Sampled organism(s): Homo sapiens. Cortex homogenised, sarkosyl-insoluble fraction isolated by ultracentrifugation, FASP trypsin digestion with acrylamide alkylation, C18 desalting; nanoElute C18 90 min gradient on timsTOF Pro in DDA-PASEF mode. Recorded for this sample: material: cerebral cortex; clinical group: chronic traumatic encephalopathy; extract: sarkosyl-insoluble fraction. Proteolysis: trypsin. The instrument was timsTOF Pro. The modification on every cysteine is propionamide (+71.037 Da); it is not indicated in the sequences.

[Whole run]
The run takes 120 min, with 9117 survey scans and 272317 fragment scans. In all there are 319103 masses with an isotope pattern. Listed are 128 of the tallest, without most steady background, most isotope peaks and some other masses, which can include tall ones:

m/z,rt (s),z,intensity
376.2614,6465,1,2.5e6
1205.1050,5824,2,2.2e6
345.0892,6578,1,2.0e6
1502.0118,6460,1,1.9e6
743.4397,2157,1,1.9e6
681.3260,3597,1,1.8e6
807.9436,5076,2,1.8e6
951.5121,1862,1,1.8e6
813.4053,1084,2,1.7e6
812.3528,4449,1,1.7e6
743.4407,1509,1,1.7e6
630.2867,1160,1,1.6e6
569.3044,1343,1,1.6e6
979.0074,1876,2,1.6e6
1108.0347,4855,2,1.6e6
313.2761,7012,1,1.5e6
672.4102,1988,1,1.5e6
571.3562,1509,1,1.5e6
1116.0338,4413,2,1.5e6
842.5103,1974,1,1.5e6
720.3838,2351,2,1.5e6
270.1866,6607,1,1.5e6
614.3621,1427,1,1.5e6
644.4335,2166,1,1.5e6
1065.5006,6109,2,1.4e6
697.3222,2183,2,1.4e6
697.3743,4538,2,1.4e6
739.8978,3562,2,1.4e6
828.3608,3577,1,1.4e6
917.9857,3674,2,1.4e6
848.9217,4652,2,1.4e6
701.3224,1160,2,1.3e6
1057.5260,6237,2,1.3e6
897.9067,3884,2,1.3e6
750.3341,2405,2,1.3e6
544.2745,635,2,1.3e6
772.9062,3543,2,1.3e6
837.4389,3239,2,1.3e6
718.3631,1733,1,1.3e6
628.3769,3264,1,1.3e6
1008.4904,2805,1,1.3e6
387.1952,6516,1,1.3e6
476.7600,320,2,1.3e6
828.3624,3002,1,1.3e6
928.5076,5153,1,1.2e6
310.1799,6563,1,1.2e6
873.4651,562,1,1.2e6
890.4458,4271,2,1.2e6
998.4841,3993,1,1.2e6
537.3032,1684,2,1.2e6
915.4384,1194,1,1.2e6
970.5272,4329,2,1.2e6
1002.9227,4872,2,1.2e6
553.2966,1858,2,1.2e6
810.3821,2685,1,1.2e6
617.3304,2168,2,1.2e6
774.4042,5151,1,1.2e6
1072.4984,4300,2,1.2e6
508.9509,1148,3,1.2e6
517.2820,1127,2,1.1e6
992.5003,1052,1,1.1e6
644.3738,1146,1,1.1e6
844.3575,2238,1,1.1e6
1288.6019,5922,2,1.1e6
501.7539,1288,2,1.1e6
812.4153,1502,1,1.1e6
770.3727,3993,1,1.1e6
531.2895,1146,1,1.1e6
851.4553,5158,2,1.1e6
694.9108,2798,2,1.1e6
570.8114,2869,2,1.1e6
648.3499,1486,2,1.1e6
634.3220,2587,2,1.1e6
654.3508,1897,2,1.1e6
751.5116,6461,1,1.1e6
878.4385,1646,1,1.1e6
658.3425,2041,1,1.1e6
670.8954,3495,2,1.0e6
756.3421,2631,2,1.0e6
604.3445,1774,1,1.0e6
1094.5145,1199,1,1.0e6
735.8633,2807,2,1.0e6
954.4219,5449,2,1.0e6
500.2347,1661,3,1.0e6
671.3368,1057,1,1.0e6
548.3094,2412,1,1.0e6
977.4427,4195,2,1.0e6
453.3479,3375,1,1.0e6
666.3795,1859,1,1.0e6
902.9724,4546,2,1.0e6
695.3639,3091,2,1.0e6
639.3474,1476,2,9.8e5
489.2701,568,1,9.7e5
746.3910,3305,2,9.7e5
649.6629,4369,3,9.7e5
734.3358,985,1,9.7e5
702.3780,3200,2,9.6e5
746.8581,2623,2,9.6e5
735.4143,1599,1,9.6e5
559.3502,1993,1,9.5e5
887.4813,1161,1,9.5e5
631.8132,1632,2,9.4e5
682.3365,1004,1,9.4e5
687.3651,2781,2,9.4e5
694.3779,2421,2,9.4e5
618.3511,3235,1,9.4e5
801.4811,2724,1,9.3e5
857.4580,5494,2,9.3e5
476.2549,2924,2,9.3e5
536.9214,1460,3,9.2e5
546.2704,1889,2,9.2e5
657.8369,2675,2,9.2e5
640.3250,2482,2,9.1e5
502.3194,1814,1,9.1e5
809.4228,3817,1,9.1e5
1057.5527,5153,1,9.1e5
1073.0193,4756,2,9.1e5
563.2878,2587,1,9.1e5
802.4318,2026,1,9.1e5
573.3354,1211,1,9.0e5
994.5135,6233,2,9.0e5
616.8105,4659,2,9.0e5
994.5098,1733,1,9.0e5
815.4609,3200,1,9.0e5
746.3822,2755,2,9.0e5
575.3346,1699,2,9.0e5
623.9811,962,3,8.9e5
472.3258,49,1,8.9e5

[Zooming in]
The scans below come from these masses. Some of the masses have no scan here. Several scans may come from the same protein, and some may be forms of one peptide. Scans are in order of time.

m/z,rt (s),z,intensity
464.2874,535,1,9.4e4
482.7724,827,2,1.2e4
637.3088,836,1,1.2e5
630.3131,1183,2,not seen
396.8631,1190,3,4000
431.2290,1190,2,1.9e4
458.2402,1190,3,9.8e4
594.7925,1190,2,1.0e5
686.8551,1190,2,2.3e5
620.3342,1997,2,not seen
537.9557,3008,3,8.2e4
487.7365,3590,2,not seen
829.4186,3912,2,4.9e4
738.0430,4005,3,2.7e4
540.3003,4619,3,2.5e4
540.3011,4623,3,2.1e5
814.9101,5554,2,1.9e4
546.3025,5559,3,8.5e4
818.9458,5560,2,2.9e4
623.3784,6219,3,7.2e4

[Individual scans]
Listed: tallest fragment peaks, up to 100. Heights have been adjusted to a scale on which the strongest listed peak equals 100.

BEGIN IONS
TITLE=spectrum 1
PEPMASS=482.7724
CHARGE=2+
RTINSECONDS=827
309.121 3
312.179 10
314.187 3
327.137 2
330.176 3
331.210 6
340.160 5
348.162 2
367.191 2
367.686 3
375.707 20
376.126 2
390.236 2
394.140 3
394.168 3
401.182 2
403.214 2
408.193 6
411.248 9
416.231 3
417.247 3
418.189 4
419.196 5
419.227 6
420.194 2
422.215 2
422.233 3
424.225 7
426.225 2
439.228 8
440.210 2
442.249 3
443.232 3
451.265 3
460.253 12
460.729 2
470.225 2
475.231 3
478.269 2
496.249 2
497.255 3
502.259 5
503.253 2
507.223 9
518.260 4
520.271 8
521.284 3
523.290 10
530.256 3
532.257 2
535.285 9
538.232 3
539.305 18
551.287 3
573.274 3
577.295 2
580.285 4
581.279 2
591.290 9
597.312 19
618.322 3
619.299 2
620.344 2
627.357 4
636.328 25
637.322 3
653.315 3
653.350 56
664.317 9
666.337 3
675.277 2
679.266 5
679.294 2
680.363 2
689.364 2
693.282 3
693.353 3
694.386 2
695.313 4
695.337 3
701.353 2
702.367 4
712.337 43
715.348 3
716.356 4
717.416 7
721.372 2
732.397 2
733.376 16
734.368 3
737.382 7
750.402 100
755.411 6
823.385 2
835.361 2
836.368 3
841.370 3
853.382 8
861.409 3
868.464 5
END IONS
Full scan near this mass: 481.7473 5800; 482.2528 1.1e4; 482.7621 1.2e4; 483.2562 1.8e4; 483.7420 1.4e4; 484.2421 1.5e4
Explained peaks:
y2 +HR	312.179
y3 +V	411.248
y4 +Q	539.305
y6 +PN	750.402
y6^2	375.707
y6-NH3	733.376
y6-NH3^2	367.191
PNQ internal	340.160
PNQV internal	439.228
Interpretation: TLPNQVHR (high)

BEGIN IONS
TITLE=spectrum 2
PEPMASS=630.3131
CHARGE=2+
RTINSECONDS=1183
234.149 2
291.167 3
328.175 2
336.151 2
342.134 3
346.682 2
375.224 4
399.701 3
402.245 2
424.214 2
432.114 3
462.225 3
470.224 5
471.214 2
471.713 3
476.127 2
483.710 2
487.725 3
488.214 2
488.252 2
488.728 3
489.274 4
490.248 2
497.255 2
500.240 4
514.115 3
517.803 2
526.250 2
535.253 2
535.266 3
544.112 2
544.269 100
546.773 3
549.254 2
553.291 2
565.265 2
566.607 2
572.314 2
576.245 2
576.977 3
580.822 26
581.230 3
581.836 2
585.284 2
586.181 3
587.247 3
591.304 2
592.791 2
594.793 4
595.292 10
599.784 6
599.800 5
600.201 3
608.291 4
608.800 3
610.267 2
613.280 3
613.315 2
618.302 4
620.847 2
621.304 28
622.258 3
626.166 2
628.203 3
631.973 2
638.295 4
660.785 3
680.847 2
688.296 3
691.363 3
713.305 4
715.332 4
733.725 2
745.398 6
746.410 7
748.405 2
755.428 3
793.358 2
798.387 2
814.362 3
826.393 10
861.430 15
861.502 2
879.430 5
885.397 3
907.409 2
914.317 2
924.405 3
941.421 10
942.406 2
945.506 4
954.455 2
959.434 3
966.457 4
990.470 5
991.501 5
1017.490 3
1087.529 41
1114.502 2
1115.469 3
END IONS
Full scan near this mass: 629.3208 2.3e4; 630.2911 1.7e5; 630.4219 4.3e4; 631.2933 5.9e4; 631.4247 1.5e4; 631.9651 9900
Explained peaks:
y3 +IDK	375.224
y4 +D	490.248
y5 +Q	618.302
y6 +K	746.410
y7 +D	861.430
y8 +E	990.470
y9 +P	1087.529
y9^2	544.269
y10^2 +T	594.793
b8	885.397
y9-H2O^2	535.266
precursor-H2O^2	621.304
PEDK internal	470.224
Interpretation: ATPEDKQDIDK (very high)

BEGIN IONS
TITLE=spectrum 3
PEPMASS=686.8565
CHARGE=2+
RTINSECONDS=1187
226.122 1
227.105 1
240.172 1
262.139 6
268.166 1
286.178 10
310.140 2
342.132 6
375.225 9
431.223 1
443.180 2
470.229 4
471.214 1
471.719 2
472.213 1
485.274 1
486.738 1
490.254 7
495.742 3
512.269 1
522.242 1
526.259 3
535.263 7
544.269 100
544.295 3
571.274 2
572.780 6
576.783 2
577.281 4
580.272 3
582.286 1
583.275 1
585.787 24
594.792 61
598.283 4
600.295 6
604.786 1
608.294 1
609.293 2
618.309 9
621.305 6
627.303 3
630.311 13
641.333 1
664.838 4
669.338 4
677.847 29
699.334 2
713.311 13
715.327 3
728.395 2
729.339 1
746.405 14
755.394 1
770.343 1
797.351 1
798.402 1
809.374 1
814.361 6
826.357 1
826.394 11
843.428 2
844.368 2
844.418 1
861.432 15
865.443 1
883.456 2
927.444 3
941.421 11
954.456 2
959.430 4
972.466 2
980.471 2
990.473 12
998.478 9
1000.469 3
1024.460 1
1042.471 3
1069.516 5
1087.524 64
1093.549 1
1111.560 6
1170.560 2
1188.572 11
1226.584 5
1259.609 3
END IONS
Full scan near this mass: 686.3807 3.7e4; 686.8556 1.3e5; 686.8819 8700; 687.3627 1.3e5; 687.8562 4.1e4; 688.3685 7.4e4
Relative to scan 2, the neutral mass is about 113.09 Da heavier. Recurring here: scan 2's y4, y5, y6, y7, y8, y9, y9^2 and y10^2. Shifted by that mass: that scan's b8 to 998.478 (b9 here).
Explained peaks:
y2 +DK	262.139
y3 +I	375.225
y4 +D	490.254
y5 +Q	618.309
y6 +K	746.405
y7 +D	861.432
y7^2	431.223
y8 +E	990.473
y8^2	495.742
y9 +P	1087.524
y9^2	544.269
y10 +T	1188.572
y10^2	594.792
y11 +A	1259.609
y11^2	630.311
b3 +LAT	286.178
b5 +PE	512.269
b6 +D	627.303
b7 +K	755.394
b8 +Q	883.456
b9 +D	998.478
b10 +I	1111.560
b11 +D	1226.584
y5-H2O	600.295
y6-H2O	728.395
y7-H2O	843.428
y7-NH3	844.418
y8-H2O	972.466
y8-H2O^2	486.738
y9-H2O	1069.516
y9-H2O^2	535.263
y10-H2O	1170.560
y10-H2O^2	585.787
y11-H2O^2	621.305
b3-H2O	268.166
b6-H2O	609.293
b8-H2O	865.443
b9-H2O	980.471
b10-H2O	1093.549
b11-H2O^2	604.786
precursor-H2O^2	677.847
PED internal	342.132
TPED internal	443.180
PEDK internal	470.229
KQDI internal	485.274
PEDKQ internal	598.283
PEDKQD internal	713.311
Interpretation: LATPEDKQDIDK (very high)

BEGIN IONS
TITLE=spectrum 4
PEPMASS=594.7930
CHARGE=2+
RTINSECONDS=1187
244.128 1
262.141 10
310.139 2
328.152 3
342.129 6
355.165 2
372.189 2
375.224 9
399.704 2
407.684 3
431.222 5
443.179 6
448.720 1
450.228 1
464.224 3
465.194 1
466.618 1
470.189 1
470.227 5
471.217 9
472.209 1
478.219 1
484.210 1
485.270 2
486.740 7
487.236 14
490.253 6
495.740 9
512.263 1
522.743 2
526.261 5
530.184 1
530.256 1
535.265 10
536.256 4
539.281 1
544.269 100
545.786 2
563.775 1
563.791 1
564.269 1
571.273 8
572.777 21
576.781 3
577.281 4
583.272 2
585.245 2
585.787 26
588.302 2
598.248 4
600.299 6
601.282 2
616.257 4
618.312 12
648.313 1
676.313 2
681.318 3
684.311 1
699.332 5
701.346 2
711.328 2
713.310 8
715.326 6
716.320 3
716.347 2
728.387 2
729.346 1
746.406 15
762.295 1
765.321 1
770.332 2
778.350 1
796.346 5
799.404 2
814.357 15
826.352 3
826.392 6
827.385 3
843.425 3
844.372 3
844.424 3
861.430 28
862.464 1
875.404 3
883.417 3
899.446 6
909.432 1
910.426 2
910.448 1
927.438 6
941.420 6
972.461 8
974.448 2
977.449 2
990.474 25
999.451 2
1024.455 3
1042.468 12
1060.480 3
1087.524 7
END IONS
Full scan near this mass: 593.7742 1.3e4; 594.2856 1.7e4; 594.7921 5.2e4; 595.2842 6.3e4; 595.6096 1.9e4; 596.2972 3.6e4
Compared with scan 2, this peptide measures about 71.04 Da lighter. Recurring here: scan 2's y3, y4, y5, y6, y7, y8, y9 and y9^2. Shifted by that mass: scan 2's b8 to 814.357 (b7 here).
Explained peaks:
y2 +DK	262.141
y3 +I	375.224
y4 +D	490.253
y5 +Q	618.312
y6 +K	746.406
y7 +D	861.430
y7^2	431.222
y8 +E	990.474
y8^2	495.740
y9 +P	1087.524
y9^2	544.269
b3 +TPE	328.152
b4 +D	443.179
b5 +K	571.273
b6 +Q	699.332
b7 +D	814.357
b7^2	407.684
b8 +I	927.438
b8^2	464.224
b9 +D	1042.468
y2-H2O	244.128
y5-H2O	600.299
y5-NH3	601.282
y6-H2O	728.387
y7-H2O	843.425
y8-H2O	972.461
y8-H2O^2	486.740
y8-NH3^2	487.236
y9-H2O^2	535.265
b3-H2O	310.139
b6-H2O	681.318
b7-H2O	796.346
b8-H2O	909.432
b8-NH3	910.426
b9-H2O	1024.455
a8	899.446
precursor-H2O^2	585.787
PED internal	342.129
DKQ internal	372.189
PEDK internal	470.227
KQDI internal	485.270
PEDKQD internal	713.310
Interpretation: TPEDKQDIDK (very high)

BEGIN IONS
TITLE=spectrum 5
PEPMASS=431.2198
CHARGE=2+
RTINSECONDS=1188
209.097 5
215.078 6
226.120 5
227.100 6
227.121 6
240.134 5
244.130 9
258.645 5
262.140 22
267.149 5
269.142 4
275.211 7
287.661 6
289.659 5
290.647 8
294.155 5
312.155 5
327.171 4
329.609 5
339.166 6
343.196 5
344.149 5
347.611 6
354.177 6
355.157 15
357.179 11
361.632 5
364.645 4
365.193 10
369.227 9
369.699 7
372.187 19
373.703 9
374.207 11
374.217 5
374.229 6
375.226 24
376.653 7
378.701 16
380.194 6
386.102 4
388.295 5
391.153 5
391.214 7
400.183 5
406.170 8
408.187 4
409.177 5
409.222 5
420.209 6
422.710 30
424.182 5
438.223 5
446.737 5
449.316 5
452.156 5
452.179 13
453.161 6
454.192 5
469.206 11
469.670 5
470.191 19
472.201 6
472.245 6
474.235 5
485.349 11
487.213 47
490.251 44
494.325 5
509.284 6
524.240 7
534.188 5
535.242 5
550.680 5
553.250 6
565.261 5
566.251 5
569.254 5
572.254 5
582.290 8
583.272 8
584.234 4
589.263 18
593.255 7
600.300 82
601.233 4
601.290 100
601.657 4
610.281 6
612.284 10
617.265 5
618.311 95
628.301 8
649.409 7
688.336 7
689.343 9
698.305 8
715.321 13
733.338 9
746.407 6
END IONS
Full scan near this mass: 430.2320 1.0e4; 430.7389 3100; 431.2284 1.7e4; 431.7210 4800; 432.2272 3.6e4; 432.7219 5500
Relative to scan 4, this peptide measures about 327.15 Da lighter. The two peak together, so the shorter may have broken off the longer in the ion source. The peaks in common include that scan's y2, y3, y4, y5 and y6. Shifted by that mass: scan 4's b5 to 244.130 (b2 here), b6 to 372.187 (b3 here), b7 to 487.213 (b4 here), b8 to 600.300 (b5 here), b9 to 715.321 (b6 here).
Explained peaks:
y2 +DK	262.140
y3 +I	375.226
y4 +D	490.251
y5 +Q	618.311
y6 +K	746.407
y6^2	373.703
b2 +DK	244.130
b3 +Q	372.187
b4 +D	487.213
b5 +I	600.300
b6 +D	715.321
y4-H2O	472.245
y5-NH3	601.290
y6-NH3^2	365.193
b2-H2O	226.120
b2-NH3	227.100
b3-H2O	354.177
b3-NH3	355.157
b4-H2O	469.206
b4-NH3	470.191
b5-H2O	582.290
b5-NH3	583.272
b6-NH3	698.305
precursor-NH3^2	422.710
QDI internal	357.179
QDID internal	472.201
Interpretation: DKQDIDK (very high)

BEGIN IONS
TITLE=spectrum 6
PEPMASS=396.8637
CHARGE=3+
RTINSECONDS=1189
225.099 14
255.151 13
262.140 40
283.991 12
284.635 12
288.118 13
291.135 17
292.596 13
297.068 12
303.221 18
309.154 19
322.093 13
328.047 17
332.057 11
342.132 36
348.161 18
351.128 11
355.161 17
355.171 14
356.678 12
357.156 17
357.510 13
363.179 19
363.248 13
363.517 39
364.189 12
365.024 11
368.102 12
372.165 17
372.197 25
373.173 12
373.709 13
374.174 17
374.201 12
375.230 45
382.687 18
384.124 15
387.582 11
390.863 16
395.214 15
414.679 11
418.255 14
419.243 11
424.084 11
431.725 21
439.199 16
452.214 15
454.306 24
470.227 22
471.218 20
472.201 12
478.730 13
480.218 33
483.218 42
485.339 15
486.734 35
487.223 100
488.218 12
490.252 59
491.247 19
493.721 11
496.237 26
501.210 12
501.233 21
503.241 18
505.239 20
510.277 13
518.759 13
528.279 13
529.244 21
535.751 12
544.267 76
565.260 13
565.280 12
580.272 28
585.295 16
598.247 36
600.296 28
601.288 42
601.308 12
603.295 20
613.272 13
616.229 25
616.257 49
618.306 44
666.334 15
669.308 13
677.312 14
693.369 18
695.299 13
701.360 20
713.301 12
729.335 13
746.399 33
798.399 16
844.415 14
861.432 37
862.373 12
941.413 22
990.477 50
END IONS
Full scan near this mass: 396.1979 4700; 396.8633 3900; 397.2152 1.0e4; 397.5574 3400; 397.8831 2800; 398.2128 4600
Same neutral mass as scan 4, at another charge and at about the same time. Shared peaks include that scan's y2, y3, y4, y5, y6, y7, y8 and y9^2.
Explained peaks:
y2 +DK	262.140
y3 +I	375.230
y4 +D	490.252
y5 +Q	618.306
y6 +K	746.399
y6^2	373.709
y7 +D	861.432
y8 +E	990.477
y9^2 +P	544.267
y9^3	363.179
y5-H2O	600.296
y5-NH3	601.288
y7-NH3	844.415
y8-H2O^2	486.734
y8-NH3^2	487.223
y9-NH3^2	535.751
precursor-H2O^3	390.863
PED internal	342.132
EDK-H2O internal	355.161
EDK internal	373.173
PEDK internal	470.227
QDID internal	472.201
EDKQ internal	501.233
Interpretation: TPEDKQDIDK (very high)

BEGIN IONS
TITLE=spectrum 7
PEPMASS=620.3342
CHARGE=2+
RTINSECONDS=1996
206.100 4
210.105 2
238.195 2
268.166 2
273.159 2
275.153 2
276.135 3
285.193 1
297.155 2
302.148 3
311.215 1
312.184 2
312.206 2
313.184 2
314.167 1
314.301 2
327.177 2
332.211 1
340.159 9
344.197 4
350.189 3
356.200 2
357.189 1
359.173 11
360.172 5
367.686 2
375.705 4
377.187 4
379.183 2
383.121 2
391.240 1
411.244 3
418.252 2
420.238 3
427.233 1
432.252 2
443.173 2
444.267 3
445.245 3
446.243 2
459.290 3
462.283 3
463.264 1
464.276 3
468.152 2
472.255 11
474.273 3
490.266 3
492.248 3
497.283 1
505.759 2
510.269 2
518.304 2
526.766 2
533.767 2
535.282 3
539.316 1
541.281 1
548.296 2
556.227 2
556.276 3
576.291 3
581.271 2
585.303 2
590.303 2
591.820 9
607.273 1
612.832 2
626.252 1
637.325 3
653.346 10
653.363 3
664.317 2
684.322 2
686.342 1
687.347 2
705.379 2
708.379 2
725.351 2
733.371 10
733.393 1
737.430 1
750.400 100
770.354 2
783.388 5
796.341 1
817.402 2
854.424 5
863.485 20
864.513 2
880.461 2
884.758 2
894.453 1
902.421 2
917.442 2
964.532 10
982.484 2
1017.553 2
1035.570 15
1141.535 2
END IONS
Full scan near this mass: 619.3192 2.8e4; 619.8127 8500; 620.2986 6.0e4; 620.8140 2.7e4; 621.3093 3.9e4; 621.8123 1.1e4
Against scan 1, the neutral mass is about 275.12 Da heavier. Recurring here: scan 1's y2, y3, y4, y6 and y6^2.
Explained peaks:
y2 +HR	312.184
y3 +V	411.244
y4 +Q	539.316
y5 +N	653.346
y5^2	327.177
y6 +P	750.400
y6^2	375.705
y7 +L	863.485
y7^2	432.252
y8 +T	964.532
y9 +A	1035.570
y10^2 +F	591.820
b3 +GFA	276.135
b4 +T	377.187
b5 +L	490.266
y6-NH3	733.371
y9-H2O	1017.553
b4-H2O	359.173
b5-H2O	472.255
b7-NH3	684.322
PNQ internal	340.159
PNQVH internal	576.291
Interpretation: GFATLPNQVHR (very high)

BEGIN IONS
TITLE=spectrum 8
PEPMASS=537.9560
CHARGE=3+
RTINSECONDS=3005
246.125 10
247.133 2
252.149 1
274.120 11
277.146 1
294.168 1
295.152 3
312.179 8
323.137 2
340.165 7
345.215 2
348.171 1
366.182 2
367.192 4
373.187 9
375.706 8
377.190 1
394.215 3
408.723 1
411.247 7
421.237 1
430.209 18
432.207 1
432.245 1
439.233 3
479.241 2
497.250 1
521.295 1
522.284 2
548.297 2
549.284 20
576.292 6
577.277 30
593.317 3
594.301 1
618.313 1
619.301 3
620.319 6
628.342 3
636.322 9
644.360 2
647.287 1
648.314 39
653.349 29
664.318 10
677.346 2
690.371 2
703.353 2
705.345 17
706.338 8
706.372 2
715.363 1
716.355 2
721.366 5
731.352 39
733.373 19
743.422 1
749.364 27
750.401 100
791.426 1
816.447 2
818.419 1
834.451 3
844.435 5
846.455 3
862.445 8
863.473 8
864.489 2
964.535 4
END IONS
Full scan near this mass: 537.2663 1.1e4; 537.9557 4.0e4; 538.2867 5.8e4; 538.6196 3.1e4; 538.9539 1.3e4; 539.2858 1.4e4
Explained peaks: none
Interpretation: no confident match

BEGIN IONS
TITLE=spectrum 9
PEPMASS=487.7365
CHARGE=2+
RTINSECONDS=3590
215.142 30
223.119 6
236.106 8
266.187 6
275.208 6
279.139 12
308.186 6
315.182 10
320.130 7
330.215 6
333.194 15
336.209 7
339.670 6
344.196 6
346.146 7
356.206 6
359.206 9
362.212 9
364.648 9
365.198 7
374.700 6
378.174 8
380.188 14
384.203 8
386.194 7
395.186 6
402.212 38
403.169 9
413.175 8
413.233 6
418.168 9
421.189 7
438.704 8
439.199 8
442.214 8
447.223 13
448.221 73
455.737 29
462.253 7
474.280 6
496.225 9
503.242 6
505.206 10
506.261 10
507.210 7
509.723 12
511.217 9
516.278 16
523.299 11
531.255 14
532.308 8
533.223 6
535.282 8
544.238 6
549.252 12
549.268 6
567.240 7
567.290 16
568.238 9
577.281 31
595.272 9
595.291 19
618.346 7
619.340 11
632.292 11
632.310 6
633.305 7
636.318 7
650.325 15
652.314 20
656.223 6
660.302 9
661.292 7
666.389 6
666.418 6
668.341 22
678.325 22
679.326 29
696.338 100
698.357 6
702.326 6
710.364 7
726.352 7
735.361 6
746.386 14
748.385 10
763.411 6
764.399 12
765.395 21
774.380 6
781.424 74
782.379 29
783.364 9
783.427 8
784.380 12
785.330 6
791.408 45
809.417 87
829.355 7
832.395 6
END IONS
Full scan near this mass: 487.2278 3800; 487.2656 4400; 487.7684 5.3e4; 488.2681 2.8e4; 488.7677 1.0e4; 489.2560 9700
Explained peaks:
y2 +LM(+15.99)	279.139
y3 +T	380.188
b3 +KGF	333.194
b4 +D	448.221
b5 +F	595.291
b6 +T	696.338
b7 +L	809.417
y2-CH4SO	215.142
y7-CH4SO	782.379
b3-H2O	315.182
b5-H2O	577.281
b6-H2O	678.325
b6-H2O^2	339.670
b7-H2O	791.408
a6	668.341
a7	781.424
precursor-CH4SO^2	455.737
FTL-H2O internal	344.196
FTL internal	362.212
Interpretation: KGFDFTLM(+15.99) (very high)

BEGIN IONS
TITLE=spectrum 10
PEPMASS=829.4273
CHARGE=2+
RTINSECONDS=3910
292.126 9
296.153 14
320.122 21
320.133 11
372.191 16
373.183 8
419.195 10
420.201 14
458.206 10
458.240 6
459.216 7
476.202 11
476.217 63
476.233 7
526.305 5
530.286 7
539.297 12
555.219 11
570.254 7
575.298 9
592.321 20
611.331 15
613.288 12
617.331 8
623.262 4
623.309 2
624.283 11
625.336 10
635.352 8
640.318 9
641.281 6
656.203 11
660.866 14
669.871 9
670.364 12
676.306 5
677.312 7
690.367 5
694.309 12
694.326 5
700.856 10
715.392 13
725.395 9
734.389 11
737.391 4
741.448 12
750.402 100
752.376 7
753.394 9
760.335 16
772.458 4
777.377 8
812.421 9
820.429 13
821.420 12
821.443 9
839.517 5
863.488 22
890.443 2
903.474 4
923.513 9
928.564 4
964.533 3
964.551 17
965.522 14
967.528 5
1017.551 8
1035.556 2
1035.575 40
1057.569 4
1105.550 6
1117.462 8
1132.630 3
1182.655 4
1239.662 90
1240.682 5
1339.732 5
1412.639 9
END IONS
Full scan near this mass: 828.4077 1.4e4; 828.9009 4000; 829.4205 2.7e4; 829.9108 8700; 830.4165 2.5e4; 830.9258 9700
Relative to scan 7, this peptide measures about 418.19 Da heavier. Recurring here: scan 7's y6, y7, y8 and y9. Moved by the same mass: scan 7's b3 to 694.326 (b6 here).
Explained peaks:
y4	539.297
y6 +PN	750.402
y7 +L	863.488
y8 +T	964.533
y9 +A	1035.575
y10 +F	1182.655
y11 +G	1239.662
y12^2 +V	669.871
b2 +(+27.99)-QY	320.122
b3 +V	419.195
b4 +G	476.217
b6 +FA	694.326
y9-H2O	1017.551
y11-H2O^2	611.331
y12-H2O^2	660.866
b4-H2O	458.206
b6-H2O	676.306
b8-H2O	890.443
a2	292.126
precursor-H2O^2	820.429
Interpretation: (+27.99)-QYVGFATLPNQVHR (high)

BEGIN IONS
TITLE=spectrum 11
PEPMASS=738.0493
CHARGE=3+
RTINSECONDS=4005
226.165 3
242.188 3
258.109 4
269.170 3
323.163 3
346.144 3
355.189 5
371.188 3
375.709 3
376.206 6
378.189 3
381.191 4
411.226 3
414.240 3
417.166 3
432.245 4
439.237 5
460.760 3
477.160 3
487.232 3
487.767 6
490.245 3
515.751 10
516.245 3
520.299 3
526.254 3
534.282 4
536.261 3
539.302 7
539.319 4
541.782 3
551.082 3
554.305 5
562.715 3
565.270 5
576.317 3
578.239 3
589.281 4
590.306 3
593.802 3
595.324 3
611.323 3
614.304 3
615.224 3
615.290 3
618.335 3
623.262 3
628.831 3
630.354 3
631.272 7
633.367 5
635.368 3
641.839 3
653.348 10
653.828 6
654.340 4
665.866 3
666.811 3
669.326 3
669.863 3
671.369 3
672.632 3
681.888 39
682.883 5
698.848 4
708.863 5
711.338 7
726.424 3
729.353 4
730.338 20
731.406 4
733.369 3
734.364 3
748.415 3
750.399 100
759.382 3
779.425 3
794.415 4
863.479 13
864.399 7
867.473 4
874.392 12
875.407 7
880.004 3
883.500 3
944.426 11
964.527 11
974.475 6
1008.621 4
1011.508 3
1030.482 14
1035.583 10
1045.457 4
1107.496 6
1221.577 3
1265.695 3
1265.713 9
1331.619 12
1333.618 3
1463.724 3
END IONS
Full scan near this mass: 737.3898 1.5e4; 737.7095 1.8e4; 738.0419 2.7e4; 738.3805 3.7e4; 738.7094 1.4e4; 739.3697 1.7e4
Compared with scan 7, the neutral mass is about 972.47 Da heavier. Shared peaks include that scan's y4, y5, y6, y6^2, y7, y7^2, y8 and y9.
Explained peaks:
y4	539.302
y5 +N	653.348
y6 +P	750.399
y6^2	375.709
y7 +L	863.479
y7^2	432.245
y8 +T	964.527
y9 +A	1035.583
y12^2 +VGF	669.863
b6	711.338
b7 +Y	874.392
b8^2 +V	487.232
b9 +G	1030.482
b9^2	515.751
b10^2 +F	589.281
y6-NH3	733.369
y11-H2O^2	611.323
b5-H2O	565.270
b12-H2O	1331.619
b12-NH3^2	666.811
Interpretation: (-17.03)-QDIDKQYVGFATLPNQVHR (very high)

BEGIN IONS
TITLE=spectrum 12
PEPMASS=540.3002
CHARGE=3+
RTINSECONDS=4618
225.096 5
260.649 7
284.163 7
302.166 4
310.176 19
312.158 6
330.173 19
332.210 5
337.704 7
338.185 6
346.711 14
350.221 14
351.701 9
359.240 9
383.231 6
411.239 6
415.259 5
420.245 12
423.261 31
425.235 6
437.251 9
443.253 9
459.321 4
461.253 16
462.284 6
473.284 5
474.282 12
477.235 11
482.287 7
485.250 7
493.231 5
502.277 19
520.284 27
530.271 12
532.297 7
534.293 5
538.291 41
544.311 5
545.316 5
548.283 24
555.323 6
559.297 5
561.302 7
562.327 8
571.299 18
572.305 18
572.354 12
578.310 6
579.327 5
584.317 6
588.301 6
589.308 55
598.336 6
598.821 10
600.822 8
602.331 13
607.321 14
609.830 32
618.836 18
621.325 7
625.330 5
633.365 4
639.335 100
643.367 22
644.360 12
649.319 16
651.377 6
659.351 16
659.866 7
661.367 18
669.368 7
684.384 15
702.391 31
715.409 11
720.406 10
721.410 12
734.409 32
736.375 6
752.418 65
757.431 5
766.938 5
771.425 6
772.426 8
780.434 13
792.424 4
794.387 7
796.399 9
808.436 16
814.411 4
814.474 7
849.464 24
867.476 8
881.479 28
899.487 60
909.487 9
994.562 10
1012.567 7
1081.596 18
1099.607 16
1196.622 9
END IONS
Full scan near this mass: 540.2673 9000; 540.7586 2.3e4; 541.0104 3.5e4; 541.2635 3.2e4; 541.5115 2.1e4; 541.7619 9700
Explained peaks: none
Interpretation: none found

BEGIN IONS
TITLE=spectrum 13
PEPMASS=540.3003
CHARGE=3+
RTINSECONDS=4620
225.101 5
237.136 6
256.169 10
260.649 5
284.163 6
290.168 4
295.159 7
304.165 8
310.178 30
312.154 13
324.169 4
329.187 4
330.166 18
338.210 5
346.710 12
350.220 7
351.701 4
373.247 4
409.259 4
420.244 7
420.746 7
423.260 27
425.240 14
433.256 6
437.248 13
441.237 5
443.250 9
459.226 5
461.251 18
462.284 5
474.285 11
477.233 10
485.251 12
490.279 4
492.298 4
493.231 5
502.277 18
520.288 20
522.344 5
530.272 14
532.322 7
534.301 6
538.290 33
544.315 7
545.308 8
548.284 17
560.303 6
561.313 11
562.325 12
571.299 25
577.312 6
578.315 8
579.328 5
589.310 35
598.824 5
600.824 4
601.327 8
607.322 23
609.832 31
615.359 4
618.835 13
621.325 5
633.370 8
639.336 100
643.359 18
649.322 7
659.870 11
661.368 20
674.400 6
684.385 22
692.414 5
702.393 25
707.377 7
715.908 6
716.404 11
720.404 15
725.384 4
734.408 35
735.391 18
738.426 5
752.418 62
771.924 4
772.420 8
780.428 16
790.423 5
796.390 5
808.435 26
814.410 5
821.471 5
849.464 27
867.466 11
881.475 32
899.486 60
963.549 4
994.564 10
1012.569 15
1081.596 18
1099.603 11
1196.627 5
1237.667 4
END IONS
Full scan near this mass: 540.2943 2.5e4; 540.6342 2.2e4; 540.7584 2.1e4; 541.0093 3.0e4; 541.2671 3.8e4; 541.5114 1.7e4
Explained peaks:
y2 +YK	310.178
y3 +L	423.260
y4 +D	538.290
y5 +T	639.336
y6 +L	752.418
y7 +F	899.486
y8 +L	1012.569
y9 +S	1099.603
y10^2 +H	618.835
b3 +ST(-18.01)L	284.163
b5 +VH	520.288
b5^2	260.649
b6 +S	607.322
b6^2	304.165
b7 +L	720.404
b8 +F	867.466
b10 +LT	1081.596
b11 +D	1196.627
b11^2	598.824
y5-H2O	621.325
y6-H2O	734.408
y6-NH3	735.391
y7-H2O	881.475
y7-H2O^2	441.237
y8-H2O	994.564
y10-H2O^2	609.832
y12-H2O^2	715.908
y12-NH3^2	716.404
b5-H2O	502.277
b6-H2O	589.310
b6-H2O^2	295.159
b7-H2O	702.393
b7-H2O^2	351.701
b8-H2O	849.464
b8-H2O^2	425.240
a3	256.169
a6	579.328
a7	692.414
precursor-H2O^3	534.301
VH internal	237.136
LTD-H2O internal	312.154
VHS internal	324.169
LTD internal	330.166
LVH internal	350.220
T(-18.01)LVH internal	433.256
LVHS internal	437.248
LTDL internal	443.250
FLTD internal	477.233
HSLF internal	485.251
TDLY internal	493.231
Interpretation: ST(-18.01)LVHSLFLTDLYK (very low) / S(-18.01)TLVHSLFLTDLYK (very low) / STLVHS(-18.01)LFLTDLYK (very low)

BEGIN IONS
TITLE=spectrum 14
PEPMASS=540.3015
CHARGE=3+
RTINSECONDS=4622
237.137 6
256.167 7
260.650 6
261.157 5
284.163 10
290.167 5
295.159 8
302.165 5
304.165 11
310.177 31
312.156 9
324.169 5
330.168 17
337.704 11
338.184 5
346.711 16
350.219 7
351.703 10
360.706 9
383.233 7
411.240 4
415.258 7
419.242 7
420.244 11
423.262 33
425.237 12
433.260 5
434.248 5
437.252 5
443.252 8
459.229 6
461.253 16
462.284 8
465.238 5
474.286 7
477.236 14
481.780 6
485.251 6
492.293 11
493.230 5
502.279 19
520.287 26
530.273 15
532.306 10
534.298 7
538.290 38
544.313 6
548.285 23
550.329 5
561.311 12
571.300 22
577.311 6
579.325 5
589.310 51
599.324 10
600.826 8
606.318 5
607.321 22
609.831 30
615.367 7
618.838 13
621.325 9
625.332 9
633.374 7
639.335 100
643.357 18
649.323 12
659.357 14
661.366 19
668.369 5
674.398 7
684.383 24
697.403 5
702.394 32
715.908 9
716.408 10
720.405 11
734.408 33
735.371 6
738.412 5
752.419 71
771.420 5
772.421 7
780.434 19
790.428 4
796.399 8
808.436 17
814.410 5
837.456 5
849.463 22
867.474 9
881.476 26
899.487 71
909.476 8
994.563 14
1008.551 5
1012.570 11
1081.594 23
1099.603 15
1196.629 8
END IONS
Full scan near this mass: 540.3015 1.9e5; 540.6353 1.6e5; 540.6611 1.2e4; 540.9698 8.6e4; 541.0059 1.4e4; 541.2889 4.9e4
Explained peaks:
y2 +YK	310.177
y3 +L	423.262
y4 +D	538.290
y5 +T	639.335
y6 +L	752.419
y7 +F	899.487
y8 +L	1012.570
y9 +S	1099.603
y10^2 +H	618.838
y11^2 +V	668.369
b3 +ST(-18.01)L	284.163
b4 +V	383.233
b5 +H	520.287
b5^2	260.650
b6 +S	607.321
b6^2	304.165
b7 +L	720.405
b7^2	360.706
b8 +F	867.474
b8^2	434.248
b10 +LT	1081.594
b11 +D	1196.629
y5-H2O	621.325
y6-H2O	734.408
y7-H2O	881.476
y8-H2O	994.563
y10-H2O^2	609.831
y11-H2O^2	659.357
y12-H2O^2	715.908
y12-NH3^2	716.408
b5-H2O	502.279
b6-H2O	589.310
b6-H2O^2	295.159
b7-H2O	702.394
b7-H2O^2	351.703
b8-H2O	849.463
b8-H2O^2	425.237
b9-H2O^2	481.780
b10-H2O^2	532.306
a3	256.167
a5	492.293
a6	579.325
precursor-H2O^3	534.298
VH internal	237.137
LTD-H2O internal	312.156
VHS internal	324.169
LTD internal	330.168
HSL internal	338.184
LVH internal	350.219
LVHS internal	437.252
LTDL internal	443.252
FLTD internal	477.236
HSLF internal	485.251
TDLY internal	493.230
Interpretation: ST(-18.01)LVHSLFLTDLYK (very low) / S(-18.01)TLVHSLFLTDLYK (very low) / STLVHS(-18.01)LFLTDLYK (very low)

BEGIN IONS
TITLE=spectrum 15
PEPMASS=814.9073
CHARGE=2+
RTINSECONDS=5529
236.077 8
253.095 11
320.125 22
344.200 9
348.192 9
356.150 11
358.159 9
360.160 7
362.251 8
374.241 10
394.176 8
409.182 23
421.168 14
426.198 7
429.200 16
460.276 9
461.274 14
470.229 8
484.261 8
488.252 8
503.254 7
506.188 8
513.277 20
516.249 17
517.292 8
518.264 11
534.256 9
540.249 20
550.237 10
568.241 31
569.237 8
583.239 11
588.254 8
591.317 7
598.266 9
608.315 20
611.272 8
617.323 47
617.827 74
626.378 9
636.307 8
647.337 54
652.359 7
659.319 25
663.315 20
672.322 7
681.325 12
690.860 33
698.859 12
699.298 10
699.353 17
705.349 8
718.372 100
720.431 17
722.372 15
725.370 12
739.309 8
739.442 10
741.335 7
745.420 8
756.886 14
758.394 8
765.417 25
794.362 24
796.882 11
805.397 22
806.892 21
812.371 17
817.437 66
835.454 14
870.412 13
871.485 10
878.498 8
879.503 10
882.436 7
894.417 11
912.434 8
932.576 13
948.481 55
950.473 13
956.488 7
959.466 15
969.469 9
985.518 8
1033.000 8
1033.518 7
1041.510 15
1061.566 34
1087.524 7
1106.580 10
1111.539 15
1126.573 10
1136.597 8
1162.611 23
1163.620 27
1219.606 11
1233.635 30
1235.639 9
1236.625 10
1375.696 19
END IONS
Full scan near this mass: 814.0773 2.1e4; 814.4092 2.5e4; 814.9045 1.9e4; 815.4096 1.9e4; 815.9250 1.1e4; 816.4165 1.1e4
Explained peaks:
y4	374.241
y5 +S	461.274
y7 +GE	647.337
y8 +A	718.372
y9 +V	817.437
y10 +M	948.481
y11 +L	1061.566
y12 +T	1162.611
b3 +GFD	320.125
b5 +FT	568.241
b6 +L	681.325
b7 +M	812.371
b5-H2O	550.237
b6-H2O	663.315
b7-H2O	794.362
a5	540.249
LMV internal	344.200
y12 iso1	1163.620
Interpretation: GFDFTLMVAGESGLGK (very high)

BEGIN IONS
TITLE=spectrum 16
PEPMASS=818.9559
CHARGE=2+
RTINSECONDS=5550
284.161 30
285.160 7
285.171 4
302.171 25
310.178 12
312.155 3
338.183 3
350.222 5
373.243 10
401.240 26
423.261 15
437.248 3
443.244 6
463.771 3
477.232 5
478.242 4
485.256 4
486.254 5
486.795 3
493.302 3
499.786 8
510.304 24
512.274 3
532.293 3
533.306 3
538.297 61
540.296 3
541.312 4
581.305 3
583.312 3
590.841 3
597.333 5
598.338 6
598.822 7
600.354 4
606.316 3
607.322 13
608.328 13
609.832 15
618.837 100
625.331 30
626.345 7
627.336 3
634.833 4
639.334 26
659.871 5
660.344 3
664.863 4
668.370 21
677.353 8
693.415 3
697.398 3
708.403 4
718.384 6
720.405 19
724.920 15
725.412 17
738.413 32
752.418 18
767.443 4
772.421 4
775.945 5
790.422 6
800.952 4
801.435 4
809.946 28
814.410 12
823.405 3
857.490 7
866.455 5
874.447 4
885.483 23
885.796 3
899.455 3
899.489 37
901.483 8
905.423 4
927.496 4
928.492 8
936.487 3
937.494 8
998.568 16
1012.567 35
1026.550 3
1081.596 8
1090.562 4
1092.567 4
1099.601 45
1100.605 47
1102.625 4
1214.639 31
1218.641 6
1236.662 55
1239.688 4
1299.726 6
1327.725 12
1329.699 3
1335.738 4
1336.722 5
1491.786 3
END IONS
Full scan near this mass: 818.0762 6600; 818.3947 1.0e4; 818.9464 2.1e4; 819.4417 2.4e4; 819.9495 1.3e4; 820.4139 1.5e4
Explained peaks:
y2 +YK	310.178
y3 +L	423.261
y5 +TD	639.334
y6 +L	752.418
y7 +F	899.489
y8 +L	1012.567
y10 +HS	1236.662
y10^2	618.837
y11 +V	1335.738
y11^2	668.370
b3 +STL	302.171
b4 +V	401.240
b5 +H	538.297
b6 +S	625.331
b7 +L	738.413
b8 +F	885.483
b8^2	443.244
b9 +L	998.568
b9^2	499.786
b10 +T	1099.601
b11 +D	1214.639
b12 +L	1327.725
y10-H2O	1218.641
y10-H2O^2	609.832
b3-H2O	284.161
b6-H2O	607.322
b7-H2O	720.405
b10-H2O	1081.596
b10-H2O^2	541.312
b11-H2O^2	598.822
a4	373.243
a5	510.304
a6	597.333
a8	857.490
a12	1299.726
precursor-H2O^2	809.946
HSL internal	338.183
LVHS internal	437.248
FLTD internal	477.232
b10 iso1	1100.605
Interpretation: STLVHSLFLTDLYK (very high)

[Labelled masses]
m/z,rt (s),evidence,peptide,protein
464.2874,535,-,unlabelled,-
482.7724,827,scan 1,TLPNQVHR,SEPTIN5 (or a close relative)
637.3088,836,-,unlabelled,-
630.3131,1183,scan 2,ATPEDKQDIDK,SEPTIN5
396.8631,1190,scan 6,TPEDKQDIDK,SEPTIN5
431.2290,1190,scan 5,DKQDIDK,SEPTIN5
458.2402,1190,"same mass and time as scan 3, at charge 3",LATPEDKQDIDK,SEPTIN5
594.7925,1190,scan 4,TPEDKQDIDK,SEPTIN5
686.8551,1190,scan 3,LATPEDKQDIDK,SEPTIN5
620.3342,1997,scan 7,GFATLPNQVHR,SEPTIN5 (or a close relative)
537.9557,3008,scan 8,unlabelled,-
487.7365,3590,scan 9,KGFDFTLM(+15.99),SEPTIN5 (or a close relative)
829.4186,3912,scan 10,(+27.99)-QYVGFATLPNQVHR,SEPTIN5
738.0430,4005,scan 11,(-17.03)-QDIDKQYVGFATLPNQVHR,SEPTIN5
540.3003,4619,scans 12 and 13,ST(-18.01)LVHSLFLTDLYK (only a guess),"SEPTIN5, if the peptide is right"
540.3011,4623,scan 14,ST(-18.01)LVHSLFLTDLYK (only a guess),"SEPTIN5, if the peptide is right"
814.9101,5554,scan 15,GFDFTLMVAGESGLGK,SEPTIN5 (or a close relative)
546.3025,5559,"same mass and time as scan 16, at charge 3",STLVHSLFLTDLYK,SEPTIN5
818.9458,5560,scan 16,STLVHSLFLTDLYK,SEPTIN5
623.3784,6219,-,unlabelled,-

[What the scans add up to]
- Scans 1, 2, 3, 4, 5, 6, 7, 9, 10, 11, 15 and 16: 11 peptides of Septin-5 (SEPTIN5, Q99719). These scans cover residues 11-36 and 41-71 of its 369 residues. 4 of the peptides could also come from a close relative. Scans 13 and 14 may belong here too.